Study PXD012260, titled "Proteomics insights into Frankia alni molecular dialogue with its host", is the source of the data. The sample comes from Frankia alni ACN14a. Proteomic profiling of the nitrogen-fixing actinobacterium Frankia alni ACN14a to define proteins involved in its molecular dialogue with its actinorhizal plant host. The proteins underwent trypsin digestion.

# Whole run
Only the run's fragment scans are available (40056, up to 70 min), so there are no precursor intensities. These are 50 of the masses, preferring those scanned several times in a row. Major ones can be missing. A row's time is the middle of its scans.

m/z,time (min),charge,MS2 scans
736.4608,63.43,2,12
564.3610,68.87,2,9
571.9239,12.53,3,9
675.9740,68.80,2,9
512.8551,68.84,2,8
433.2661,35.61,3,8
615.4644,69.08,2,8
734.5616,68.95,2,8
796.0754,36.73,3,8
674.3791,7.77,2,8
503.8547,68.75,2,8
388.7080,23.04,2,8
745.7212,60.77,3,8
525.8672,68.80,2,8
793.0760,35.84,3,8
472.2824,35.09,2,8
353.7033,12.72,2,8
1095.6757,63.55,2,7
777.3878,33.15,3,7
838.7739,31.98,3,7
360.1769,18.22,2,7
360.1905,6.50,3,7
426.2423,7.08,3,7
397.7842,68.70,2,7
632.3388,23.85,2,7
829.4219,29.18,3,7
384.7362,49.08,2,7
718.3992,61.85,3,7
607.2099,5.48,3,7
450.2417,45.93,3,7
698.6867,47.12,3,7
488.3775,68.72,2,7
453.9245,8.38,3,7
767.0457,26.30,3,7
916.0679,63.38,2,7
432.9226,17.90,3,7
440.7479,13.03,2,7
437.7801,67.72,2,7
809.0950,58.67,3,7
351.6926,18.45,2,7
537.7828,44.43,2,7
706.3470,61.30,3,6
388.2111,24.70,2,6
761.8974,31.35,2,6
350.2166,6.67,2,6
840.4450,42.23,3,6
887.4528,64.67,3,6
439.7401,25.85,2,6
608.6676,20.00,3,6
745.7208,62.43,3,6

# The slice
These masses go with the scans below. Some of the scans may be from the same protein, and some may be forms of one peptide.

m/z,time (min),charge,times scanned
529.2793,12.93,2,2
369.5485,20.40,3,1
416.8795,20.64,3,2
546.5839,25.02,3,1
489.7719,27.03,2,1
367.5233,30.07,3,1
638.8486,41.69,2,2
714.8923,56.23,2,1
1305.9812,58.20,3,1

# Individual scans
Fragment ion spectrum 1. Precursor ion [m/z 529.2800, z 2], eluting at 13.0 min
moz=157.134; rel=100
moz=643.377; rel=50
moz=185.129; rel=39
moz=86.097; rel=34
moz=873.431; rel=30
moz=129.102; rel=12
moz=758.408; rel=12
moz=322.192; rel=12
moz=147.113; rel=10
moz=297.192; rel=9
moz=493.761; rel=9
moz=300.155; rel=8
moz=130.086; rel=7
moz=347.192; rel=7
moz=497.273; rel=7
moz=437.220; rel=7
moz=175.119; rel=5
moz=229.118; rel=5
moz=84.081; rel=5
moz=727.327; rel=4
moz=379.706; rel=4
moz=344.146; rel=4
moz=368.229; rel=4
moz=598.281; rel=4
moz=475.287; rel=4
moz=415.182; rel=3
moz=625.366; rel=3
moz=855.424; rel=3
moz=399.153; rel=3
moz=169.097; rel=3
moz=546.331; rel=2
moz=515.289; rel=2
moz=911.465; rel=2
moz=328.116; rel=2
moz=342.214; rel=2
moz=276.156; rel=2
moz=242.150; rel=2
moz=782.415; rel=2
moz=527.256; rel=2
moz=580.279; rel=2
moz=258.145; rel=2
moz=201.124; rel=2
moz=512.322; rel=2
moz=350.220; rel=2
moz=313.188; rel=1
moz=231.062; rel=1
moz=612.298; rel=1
Best match: ALDDPAKAEK
How sure: 0.99
Could also be: nothing close
Annotated peaks:
157.134,a2
643.377,y6
185.129,b2
86.097,imm L/I
873.431,y8
129.102,y1-H2O
758.408,y7
322.192,y6²⁺
147.113,y1
297.192,internal PAK
493.761,y9²⁺
300.155,b3
130.086,y1-NH3
347.192,y3
497.273,internal PAKAE
437.220,y8²⁺
229.118,internal LD
84.081,imm K-NH3
379.706,y7²⁺
344.146,internal LDD
368.229,internal PAKA
475.287,y4
415.182,b4
625.366,y6-H2O
855.424,y8-H2O
399.153,internal DDPA
169.097,internal PA
546.331,y5
328.116,internal DDP
276.156,y2
258.145,y2-H2O
201.124,internal LD-CO
313.188,y6-H2O²⁺
231.062,internal DD

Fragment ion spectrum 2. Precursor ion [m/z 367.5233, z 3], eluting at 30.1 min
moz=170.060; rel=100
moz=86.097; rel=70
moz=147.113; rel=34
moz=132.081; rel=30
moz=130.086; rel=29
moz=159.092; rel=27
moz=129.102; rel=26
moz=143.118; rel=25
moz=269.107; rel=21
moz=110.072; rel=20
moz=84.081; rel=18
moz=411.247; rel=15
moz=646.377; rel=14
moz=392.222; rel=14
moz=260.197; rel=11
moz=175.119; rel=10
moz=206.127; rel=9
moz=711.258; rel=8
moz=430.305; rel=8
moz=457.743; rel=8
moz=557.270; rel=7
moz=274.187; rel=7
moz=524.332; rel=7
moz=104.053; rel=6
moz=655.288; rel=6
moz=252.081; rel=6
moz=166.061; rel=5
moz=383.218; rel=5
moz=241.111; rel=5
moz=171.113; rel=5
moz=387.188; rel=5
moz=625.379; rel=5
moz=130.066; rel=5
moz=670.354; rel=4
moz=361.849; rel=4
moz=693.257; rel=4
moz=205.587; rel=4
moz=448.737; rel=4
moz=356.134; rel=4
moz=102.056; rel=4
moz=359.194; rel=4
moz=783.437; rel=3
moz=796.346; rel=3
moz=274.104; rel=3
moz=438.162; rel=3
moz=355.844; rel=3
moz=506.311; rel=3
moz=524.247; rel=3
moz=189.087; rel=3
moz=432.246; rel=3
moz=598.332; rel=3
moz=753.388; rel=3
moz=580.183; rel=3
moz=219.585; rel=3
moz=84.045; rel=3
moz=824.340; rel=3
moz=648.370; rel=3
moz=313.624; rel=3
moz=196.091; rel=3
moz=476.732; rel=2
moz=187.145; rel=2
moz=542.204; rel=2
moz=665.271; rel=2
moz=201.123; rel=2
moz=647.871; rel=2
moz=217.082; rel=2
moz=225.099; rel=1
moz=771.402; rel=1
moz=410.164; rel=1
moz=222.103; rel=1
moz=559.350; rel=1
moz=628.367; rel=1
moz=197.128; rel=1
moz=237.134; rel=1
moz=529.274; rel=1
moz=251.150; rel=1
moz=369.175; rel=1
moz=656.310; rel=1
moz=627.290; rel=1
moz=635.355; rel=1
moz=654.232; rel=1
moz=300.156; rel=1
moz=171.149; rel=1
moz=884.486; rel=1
Best match: WMHSEGLIK
How sure: 0.99
Could also be: nothing close
Annotated peaks:
86.097,imm L/I
147.113,y1
130.086,y1-NH3
159.092,imm W
129.102,y1-H2O
110.072,imm H
84.081,imm K-NH3
646.377,y6
392.222,y7²⁺
260.197,y2
430.305,y4
457.743,y8²⁺
104.053,imm M
383.218,y7-H2O²⁺
387.188,internal SEGL
361.849,precursor-NH3³⁺
448.737,y8-H2O²⁺
102.056,imm E
783.437,y7
274.104,internal SEG
84.045,imm E-H2O
187.145,y3²⁺
559.350,y5
628.367,y6-H2O
300.156,internal EGL

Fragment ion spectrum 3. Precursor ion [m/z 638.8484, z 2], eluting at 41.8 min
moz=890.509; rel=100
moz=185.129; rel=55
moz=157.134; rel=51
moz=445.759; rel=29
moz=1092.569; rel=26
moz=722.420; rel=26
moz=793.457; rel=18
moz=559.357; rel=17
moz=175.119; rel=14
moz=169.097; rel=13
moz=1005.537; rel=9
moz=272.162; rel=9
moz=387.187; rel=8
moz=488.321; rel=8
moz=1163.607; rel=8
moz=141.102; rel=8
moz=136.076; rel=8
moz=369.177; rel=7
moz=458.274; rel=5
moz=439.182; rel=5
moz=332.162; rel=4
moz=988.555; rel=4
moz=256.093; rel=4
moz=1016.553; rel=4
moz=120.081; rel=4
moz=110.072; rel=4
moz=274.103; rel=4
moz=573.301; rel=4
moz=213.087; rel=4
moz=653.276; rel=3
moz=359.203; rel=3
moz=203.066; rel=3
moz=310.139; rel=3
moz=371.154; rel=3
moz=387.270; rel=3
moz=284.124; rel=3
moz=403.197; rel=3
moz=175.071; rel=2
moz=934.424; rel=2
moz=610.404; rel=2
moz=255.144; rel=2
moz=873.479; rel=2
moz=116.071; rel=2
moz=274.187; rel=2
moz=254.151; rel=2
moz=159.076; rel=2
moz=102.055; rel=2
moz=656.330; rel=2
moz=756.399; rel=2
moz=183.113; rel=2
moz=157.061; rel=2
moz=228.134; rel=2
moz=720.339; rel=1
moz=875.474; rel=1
Best match: LASDPAYATLVR
How sure: 0.99
Could also be: nothing close
Annotated peaks:
890.509,y8
185.129,b2
157.134,a2
445.759,y8²⁺
1092.569,y10
722.420,y6
793.457,y7
559.357,y5
175.119,y1
169.097,internal PA
1005.537,y9
272.162,b3
387.187,b4
488.321,y4
1163.607,y11
141.102,internal PA-CO
136.076,imm Y
369.177,b4-H2O
332.162,internal PAY
256.093,internal ASD-H2O
274.103,internal ASD
573.301,y11-H2O²⁺
213.087,internal DP
203.066,internal SD
371.154,internal ASDP
387.270,y3
284.124,internal DPA
403.197,internal PAYA
175.071,internal SD-CO
873.479,y8-NH3
274.187,y2
254.151,b3-H2O
159.076,internal AS

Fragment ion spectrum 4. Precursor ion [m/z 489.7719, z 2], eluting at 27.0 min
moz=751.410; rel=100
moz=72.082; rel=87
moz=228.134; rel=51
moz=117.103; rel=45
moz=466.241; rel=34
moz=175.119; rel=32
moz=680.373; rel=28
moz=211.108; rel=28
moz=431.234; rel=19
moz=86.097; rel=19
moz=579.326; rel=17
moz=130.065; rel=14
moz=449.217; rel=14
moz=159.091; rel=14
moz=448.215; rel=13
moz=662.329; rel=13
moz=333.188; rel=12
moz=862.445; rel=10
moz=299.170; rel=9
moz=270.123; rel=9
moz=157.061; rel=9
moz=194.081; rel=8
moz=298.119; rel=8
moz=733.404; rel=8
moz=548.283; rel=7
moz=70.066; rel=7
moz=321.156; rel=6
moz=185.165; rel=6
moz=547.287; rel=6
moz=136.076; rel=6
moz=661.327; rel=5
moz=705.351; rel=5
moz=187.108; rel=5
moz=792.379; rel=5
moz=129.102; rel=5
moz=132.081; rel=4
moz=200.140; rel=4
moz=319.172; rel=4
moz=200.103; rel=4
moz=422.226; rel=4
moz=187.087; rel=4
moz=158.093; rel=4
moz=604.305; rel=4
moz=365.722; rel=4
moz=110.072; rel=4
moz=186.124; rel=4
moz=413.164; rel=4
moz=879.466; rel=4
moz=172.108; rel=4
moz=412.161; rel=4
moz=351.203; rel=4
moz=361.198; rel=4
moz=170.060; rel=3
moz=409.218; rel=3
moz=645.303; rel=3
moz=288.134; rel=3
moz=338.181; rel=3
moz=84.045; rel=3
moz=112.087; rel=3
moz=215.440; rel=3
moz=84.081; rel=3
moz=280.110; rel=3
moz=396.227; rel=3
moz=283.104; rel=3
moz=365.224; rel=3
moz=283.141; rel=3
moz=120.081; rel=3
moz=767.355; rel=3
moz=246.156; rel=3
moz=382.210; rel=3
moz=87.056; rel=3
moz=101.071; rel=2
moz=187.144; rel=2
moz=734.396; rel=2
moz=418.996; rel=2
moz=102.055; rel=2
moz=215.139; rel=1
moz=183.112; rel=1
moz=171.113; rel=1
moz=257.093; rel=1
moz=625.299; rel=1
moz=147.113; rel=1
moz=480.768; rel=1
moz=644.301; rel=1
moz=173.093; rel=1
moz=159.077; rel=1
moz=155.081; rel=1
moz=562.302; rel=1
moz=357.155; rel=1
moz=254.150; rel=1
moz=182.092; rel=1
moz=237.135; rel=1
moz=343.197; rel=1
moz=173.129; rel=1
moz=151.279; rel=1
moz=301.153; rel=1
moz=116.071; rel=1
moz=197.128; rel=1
Best match: VQATLGAYR
How sure: 0.99
Could also be: nothing close
Annotated peaks:
751.410,y7
72.082,imm V
228.134,b2
466.241,y4
175.119,y1
680.373,y6
211.108,b2-NH3
431.234,y8-H2O²⁺
86.097,imm L/I
579.326,y5
449.217,y4-NH3
862.445,y8-NH3
299.170,b3
733.404,y7-H2O
321.156,y2-NH3
136.076,imm Y
200.140,a2
200.103,internal QA
158.093,y1-NH3
879.466,y8
172.108,internal QA-CO
409.218,y3
338.181,y2
84.045,imm Q-NH3
112.087,imm R-NH3
283.141,internal QAT-H2O
382.210,b4-H2O
101.071,imm Q
187.144,internal TL-CO
215.139,internal TL
171.113,internal LG
480.768,precursor-H2O²⁺
173.093,internal AT
155.081,internal AT-H2O
562.302,y5-NH3
343.197,internal ATLG
301.153,internal QAT
197.128,internal TL-H2O
Likely interfering peptide: EWNVDSAR (2+, m/z 488.73): y2 246.156, y3 333.188, y4 448.215, y5 547.287, y6 661.327

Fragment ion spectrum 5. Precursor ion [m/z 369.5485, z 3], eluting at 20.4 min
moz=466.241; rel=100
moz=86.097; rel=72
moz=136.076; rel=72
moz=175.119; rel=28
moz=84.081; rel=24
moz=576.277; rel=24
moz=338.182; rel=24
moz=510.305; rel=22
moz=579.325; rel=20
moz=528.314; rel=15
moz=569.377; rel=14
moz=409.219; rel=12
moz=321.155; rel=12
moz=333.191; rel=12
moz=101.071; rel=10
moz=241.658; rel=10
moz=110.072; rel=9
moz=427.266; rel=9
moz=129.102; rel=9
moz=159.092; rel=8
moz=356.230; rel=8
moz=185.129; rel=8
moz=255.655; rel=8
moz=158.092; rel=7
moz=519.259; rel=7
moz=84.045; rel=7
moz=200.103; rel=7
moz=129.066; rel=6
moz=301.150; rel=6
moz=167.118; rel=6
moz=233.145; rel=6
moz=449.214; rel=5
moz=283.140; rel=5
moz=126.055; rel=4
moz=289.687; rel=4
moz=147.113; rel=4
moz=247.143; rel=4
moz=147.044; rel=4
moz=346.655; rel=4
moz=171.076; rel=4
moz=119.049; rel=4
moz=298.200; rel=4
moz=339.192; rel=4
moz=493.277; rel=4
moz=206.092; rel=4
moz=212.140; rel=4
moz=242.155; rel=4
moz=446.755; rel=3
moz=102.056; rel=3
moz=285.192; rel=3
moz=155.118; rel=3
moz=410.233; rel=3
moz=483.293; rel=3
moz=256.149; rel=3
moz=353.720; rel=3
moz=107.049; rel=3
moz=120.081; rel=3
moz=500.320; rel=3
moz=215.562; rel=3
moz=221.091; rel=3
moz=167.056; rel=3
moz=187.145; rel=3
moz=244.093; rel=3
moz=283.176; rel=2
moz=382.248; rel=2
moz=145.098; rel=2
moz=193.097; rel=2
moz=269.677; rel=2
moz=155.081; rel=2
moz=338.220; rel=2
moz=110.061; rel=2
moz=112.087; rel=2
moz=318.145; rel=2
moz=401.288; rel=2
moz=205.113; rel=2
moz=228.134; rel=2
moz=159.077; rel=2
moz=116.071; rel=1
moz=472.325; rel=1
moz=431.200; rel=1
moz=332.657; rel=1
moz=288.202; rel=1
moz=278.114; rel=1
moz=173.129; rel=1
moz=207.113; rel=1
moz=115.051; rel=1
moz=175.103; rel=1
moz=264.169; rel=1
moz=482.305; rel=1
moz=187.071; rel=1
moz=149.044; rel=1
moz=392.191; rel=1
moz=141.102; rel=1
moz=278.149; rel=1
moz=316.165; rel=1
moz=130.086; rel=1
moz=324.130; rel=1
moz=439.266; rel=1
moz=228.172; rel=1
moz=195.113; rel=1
Relative to scan 4, this peptide measures about 128.09 Da heavier. Recurring here: that scan's y1, y2, y3, y4 and y5. Moved by the same mass: scan 4's b2 to 356.230 (b3 here), b3 to 427.266 (b4 here).
Best match: KVQATLGAYR
How sure: 0.99
Could also be: nothing close
Annotated peaks:
466.241,y4
86.097,imm L/I
136.076,imm Y
175.119,y1
84.081,imm K-NH3
338.182,y2
510.305,b5-H2O
579.325,y5
528.314,b5
409.219,y3
321.155,y2-NH3
101.071,imm Q
427.266,b4
356.230,b3
255.655,b5-H2O²⁺
158.092,y1-NH3
84.045,imm Q-NH3
200.103,internal QA
129.066,internal GA
301.150,internal QAT
449.214,y4-NH3
283.140,internal QAT-H2O
256.149,b5-NH3²⁺
500.320,a5
338.220,b3-H2O
112.087,imm R-NH3
205.113,y3²⁺
228.134,internal VQ
392.191,y3-NH3
228.172,b2

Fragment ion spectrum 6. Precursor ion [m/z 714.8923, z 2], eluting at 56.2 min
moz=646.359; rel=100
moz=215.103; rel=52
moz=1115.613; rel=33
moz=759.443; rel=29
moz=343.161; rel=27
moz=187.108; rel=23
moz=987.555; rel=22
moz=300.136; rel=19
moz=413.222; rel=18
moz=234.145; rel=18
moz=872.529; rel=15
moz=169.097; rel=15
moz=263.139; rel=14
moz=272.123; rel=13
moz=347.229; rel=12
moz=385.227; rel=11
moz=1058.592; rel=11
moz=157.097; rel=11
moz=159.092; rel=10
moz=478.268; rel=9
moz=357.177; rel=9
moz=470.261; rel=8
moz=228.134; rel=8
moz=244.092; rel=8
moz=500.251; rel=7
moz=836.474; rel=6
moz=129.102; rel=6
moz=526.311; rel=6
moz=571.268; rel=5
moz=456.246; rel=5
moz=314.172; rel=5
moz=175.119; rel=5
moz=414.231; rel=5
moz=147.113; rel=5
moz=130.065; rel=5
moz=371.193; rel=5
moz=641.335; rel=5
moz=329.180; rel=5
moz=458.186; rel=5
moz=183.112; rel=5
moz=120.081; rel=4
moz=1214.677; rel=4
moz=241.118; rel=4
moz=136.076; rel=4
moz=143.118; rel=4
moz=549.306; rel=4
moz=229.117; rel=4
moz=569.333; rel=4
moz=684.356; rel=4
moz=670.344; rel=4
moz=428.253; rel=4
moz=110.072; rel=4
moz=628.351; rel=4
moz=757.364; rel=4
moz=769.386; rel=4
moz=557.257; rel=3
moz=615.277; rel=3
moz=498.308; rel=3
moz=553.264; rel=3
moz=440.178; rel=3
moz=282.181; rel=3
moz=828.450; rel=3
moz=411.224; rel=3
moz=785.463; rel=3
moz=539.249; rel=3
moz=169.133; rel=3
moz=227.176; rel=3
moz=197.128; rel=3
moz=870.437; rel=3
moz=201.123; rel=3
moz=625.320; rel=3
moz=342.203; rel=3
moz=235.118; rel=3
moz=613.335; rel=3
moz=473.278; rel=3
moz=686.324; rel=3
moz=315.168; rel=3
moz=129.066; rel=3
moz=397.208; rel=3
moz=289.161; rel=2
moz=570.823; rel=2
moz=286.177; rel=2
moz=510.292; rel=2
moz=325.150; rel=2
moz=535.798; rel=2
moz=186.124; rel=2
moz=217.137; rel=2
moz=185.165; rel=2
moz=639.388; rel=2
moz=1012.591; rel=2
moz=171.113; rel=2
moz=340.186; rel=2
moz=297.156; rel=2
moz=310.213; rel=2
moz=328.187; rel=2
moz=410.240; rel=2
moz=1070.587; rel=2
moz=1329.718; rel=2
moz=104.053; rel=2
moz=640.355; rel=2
Best match: VDVGADLLPAMISK
How sure: 0.99
Could also be: nothing close
Annotated peaks:
646.359,y6
215.103,b2
1115.613,y11
759.443,y7
343.161,internal DVGA
187.108,a2
987.555,y9
300.136,internal PAM
413.222,internal LPAM
234.145,y2
872.529,y8
169.097,internal PA
272.123,internal DVG
347.229,y3
1058.592,y10
157.097,internal VG
478.268,y4
357.177,internal GADL
228.134,internal VGA
244.092,internal GAD
500.251,internal PAMIS
129.102,y1-H2O
314.172,b3
147.113,y1
371.193,b4
183.112,internal IS-H2O
1214.677,y12
549.306,y5
229.117,internal DL
670.344,b7
428.253,y8-NH3²⁺
628.351,y6-H2O
557.257,b6
282.181,internal LPA
539.249,b6-H2O
227.176,internal LL
201.123,internal IS
342.203,internal DLL
129.066,internal GA
286.177,a3
1329.718,y13
104.053,imm M

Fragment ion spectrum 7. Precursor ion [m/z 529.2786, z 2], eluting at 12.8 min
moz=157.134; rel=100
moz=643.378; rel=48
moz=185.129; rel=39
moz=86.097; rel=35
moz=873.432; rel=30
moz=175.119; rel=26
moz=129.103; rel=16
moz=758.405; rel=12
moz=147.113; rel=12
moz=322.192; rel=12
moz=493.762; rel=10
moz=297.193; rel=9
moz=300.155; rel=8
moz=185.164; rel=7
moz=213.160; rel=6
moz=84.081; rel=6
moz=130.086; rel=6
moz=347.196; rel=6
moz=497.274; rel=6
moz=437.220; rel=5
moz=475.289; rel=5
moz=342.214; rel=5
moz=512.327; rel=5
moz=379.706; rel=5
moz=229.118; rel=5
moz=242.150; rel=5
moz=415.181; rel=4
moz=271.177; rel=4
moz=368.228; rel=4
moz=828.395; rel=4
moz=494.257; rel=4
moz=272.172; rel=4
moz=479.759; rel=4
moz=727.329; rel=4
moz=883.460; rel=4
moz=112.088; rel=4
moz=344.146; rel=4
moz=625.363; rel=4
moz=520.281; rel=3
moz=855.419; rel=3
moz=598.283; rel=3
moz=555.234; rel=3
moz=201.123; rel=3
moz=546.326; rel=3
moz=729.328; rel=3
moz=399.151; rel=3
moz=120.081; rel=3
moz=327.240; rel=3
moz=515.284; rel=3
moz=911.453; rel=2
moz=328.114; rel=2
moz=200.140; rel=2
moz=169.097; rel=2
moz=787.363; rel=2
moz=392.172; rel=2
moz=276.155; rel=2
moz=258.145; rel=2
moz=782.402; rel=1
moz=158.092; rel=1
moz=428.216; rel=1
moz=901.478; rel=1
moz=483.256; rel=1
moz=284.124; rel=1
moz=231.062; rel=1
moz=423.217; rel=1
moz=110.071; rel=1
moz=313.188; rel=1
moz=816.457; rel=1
The same precursor as scan 1 and at about the same time. Shared peaks include scan 1's y5, y6, y6²⁺, y7, y7²⁺, y8, y8²⁺ and y9²⁺.
Best match: ALDDPAKAEK
How sure: 0.99
Could also be: nothing close
Annotated peaks:
157.134,a2
643.378,y6
185.129,b2
86.097,imm L/I
873.432,y8
129.103,y1-H2O
758.405,y7
147.113,y1
322.192,y6²⁺
493.762,y9²⁺
297.193,internal PAK
300.155,b3
84.081,imm K-NH3
130.086,y1-NH3
347.196,y3
497.274,internal PAKAE
437.220,y8²⁺
475.289,y4
379.706,y7²⁺
229.118,internal LD
415.181,b4
271.177,internal AKA
368.228,internal PAKA
344.146,internal LDD
625.363,y6-H2O
855.419,y8-H2O
201.123,internal LD-CO
546.326,y5
399.151,internal DDPA
911.453,b9
328.114,internal DDP
200.140,internal AK
169.097,internal PA
276.155,y2
258.145,y2-H2O
782.402,b8
428.216,y8-H2O²⁺
284.124,internal DPA
231.062,internal DD
313.188,y6-H2O²⁺

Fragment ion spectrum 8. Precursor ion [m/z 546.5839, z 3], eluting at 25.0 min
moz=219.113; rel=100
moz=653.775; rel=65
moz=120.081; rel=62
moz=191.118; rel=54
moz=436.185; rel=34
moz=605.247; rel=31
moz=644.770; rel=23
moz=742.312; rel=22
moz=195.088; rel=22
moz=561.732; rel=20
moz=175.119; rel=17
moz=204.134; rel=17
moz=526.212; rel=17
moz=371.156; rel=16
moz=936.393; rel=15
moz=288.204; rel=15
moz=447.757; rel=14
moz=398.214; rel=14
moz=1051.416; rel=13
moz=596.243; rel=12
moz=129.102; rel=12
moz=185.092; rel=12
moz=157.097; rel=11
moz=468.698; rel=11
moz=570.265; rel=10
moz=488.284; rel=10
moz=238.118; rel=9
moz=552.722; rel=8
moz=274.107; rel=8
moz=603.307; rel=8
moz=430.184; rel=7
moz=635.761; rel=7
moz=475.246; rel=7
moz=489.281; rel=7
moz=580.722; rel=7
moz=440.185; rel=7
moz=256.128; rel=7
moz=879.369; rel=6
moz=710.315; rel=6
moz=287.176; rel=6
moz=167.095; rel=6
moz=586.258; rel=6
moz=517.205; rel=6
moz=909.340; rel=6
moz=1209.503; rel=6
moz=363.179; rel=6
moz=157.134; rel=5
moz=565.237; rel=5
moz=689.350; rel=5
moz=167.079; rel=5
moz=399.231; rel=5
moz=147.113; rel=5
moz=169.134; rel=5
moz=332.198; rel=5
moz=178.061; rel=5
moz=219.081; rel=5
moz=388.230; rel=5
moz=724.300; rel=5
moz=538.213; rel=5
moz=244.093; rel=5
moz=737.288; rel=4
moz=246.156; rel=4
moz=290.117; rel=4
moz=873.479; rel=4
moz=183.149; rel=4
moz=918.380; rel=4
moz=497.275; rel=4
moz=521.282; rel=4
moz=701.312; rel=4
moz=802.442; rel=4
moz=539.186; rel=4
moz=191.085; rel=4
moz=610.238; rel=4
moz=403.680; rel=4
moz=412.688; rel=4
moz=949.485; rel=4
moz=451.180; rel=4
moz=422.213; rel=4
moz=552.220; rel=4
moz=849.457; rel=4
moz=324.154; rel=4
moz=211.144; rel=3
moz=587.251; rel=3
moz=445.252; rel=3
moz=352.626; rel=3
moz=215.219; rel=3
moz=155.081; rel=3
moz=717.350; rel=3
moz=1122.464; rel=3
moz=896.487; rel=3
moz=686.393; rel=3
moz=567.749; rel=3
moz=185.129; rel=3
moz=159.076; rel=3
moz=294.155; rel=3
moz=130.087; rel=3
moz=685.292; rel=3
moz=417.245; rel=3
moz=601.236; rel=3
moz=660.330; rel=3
Best match: unknown

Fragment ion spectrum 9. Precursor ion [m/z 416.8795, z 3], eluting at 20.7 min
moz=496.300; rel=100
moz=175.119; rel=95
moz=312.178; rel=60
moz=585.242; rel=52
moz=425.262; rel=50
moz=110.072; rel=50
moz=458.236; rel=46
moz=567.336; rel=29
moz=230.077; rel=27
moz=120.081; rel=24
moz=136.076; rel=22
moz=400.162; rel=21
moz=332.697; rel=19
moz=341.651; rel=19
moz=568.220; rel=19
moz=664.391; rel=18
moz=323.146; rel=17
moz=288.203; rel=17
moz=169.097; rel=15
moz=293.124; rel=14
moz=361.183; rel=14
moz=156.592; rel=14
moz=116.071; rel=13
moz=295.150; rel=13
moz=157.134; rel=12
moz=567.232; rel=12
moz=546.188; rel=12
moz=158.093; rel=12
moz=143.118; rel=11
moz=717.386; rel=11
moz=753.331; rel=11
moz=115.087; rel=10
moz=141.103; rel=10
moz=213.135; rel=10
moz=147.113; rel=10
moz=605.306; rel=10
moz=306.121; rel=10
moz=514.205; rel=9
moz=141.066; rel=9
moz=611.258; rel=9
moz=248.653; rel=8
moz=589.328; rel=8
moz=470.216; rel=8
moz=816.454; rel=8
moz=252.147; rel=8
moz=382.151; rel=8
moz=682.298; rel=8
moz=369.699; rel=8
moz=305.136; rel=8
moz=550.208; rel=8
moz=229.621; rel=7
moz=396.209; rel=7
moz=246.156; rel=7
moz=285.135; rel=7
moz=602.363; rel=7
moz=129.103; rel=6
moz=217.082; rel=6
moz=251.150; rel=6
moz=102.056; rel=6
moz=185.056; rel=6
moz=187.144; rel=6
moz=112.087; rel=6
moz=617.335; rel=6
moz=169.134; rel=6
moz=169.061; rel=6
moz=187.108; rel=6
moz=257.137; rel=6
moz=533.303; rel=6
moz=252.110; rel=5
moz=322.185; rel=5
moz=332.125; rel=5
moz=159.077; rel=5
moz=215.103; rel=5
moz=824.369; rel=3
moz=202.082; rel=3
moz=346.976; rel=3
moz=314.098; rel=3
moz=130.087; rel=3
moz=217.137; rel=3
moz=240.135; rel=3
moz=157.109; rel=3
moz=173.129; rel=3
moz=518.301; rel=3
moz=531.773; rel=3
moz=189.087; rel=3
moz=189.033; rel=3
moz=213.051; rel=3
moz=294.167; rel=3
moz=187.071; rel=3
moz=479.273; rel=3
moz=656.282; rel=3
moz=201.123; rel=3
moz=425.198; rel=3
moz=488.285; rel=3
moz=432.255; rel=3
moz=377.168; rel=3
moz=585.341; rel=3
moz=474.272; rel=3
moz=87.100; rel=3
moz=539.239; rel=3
Best match: ANHFDPAAIHR
How sure: 0.99
Could also be: nothing close
Annotated peaks:
496.300,y4
175.119,y1
312.178,y2
585.242,b5
425.262,y3
110.072,imm H
567.336,y5
120.081,imm F
400.162,internal HFD
332.697,y6²⁺
341.651,b6²⁺
568.220,b5-NH3
664.391,y6
323.146,b3
169.097,internal PA
293.124,b5²⁺
156.592,y2²⁺
295.150,a3
567.232,b5-H2O
158.093,a2
753.331,b7
141.103,internal PA-CO
213.135,y3²⁺
306.121,b3-NH3
514.205,internal NHFD
248.653,y4²⁺
470.216,b4
682.298,b6
305.136,b3-H2O
285.135,internal HF
251.150,internal IH
112.087,imm R-NH3
169.061,b2-NH3
252.110,internal NH
322.185,internal AIH
824.369,b8
240.135,internal PAA
157.109,y1-H2O
294.167,y2-H2O
479.273,y4-NH3
377.168,b7²⁺

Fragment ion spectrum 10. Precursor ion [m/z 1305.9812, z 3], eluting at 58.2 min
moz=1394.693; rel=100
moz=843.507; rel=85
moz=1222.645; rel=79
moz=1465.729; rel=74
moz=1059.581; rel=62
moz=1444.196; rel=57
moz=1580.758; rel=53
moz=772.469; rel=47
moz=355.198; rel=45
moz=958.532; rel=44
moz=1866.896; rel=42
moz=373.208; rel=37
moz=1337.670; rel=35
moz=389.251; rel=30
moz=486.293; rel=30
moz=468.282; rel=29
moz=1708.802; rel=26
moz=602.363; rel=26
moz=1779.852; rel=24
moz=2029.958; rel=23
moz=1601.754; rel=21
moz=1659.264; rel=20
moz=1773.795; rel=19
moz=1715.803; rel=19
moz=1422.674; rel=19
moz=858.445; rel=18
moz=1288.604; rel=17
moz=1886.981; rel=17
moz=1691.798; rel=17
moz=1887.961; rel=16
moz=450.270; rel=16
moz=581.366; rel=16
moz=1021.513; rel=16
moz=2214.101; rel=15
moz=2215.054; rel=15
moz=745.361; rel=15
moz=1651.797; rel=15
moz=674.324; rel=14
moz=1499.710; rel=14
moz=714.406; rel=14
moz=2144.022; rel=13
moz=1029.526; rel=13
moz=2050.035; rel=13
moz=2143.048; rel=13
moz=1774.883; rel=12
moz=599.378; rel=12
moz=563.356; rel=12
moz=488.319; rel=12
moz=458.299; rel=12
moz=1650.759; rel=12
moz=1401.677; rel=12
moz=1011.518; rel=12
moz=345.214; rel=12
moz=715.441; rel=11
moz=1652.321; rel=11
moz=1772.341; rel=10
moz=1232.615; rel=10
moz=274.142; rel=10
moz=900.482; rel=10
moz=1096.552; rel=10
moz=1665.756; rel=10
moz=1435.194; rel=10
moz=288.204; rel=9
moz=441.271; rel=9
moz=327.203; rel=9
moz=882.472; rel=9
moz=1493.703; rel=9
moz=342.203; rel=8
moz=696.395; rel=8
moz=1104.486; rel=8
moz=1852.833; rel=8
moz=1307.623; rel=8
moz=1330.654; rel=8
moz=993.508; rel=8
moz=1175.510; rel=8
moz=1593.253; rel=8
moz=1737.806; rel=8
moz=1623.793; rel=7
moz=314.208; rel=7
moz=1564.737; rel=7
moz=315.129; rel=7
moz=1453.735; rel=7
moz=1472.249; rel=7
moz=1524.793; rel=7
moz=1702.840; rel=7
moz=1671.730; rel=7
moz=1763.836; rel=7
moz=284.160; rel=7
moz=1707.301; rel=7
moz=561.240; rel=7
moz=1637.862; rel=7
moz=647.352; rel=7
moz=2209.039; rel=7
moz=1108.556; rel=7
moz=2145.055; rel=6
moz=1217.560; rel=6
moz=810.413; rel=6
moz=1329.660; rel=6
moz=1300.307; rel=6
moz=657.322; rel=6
Best match: ATTVLLDWEPNPDHLALYSAQDAGDYTDAGLNVTLR
How sure: 0.90
Could also be: nothing close
Annotated peaks:
1394.693,y13
843.507,y8
1222.645,y11
1465.729,y14
1059.581,y10
1444.196,y27²⁺
1580.758,y15
772.469,y7
355.198,b4-H2O
958.532,y9
1866.896,y18
373.208,b4
1337.670,b12
389.251,y3
486.293,b5
468.282,b5-H2O
1708.802,y16
602.363,y5
1779.852,y17
2029.958,y19
1601.754,y29²⁺
1659.264,y30²⁺
1715.803,y31²⁺
1886.981,b17
1691.798,y16-NH3
581.366,b6-H2O
674.324,internal PNPDHL
1499.710,y28-H2O²⁺
714.406,b7
1029.526,b9
2050.035,b18
2143.048,y20
599.378,b6
488.319,y4
458.299,a5
1650.759,y30-NH3²⁺
1011.518,b9-H2O
345.214,a4
715.441,y6
1772.341,y32²⁺
1232.615,y23²⁺
274.142,b3
900.482,b8
1435.194,y27-H2O²⁺
288.204,y2
441.271,internal VLLD
327.203,internal LNV
882.472,b8-H2O
342.203,internal LLD
696.395,b7-H2O
1593.253,y29-NH3²⁺
314.208,internal TVL
315.129,internal AQD
1702.840,b15
1763.836,y32-NH3²⁺
1707.301,y31-NH3²⁺
561.240,internal PNPDH
647.352,internal PDHLAL
1108.556,b10-H2O
1329.660,y25-H2O²⁺
1300.307,precursor-NH3³⁺

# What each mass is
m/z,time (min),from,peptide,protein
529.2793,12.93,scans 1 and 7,ALDDPAKAEK,"ABC transporter, substrate-binding protein (Q0RQG3)"
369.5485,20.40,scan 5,KVQATLGAYR,"ABC transporter, substrate-binding protein (Q0RQG3)"
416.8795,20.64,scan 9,ANHFDPAAIHR,"ABC transporter, substrate-binding protein (Q0RQG3)"
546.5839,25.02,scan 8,no label,-
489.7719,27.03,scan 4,VQATLGAYR,"ABC transporter, substrate-binding protein (Q0RQG3)"
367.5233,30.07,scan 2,WMHSEGLIK,"ABC transporter, substrate-binding protein (Q0RQG3)"
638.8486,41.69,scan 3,LASDPAYATLVR,"ABC transporter, substrate-binding protein (Q0RQG3)"
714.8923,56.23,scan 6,VDVGADLLPAMISK,"ABC transporter, substrate-binding protein (Q0RQG3)"
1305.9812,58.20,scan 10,ATTVLLDWEPNPDHLALYSAQDAGDYTDAGLNVTLR,"ABC transporter, substrate-binding protein (Q0RQG3)"

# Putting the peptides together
- Scans 1, 2, 3, 4, 5, 6, 7, 9 and 10: 8 peptides of ABC transporter, substrate-binding protein (FRAAL1556, Q0RQG3). These scans cover residues 28-63, 151-185, 224-235, 248-257 and 302-310 of its 327 residues.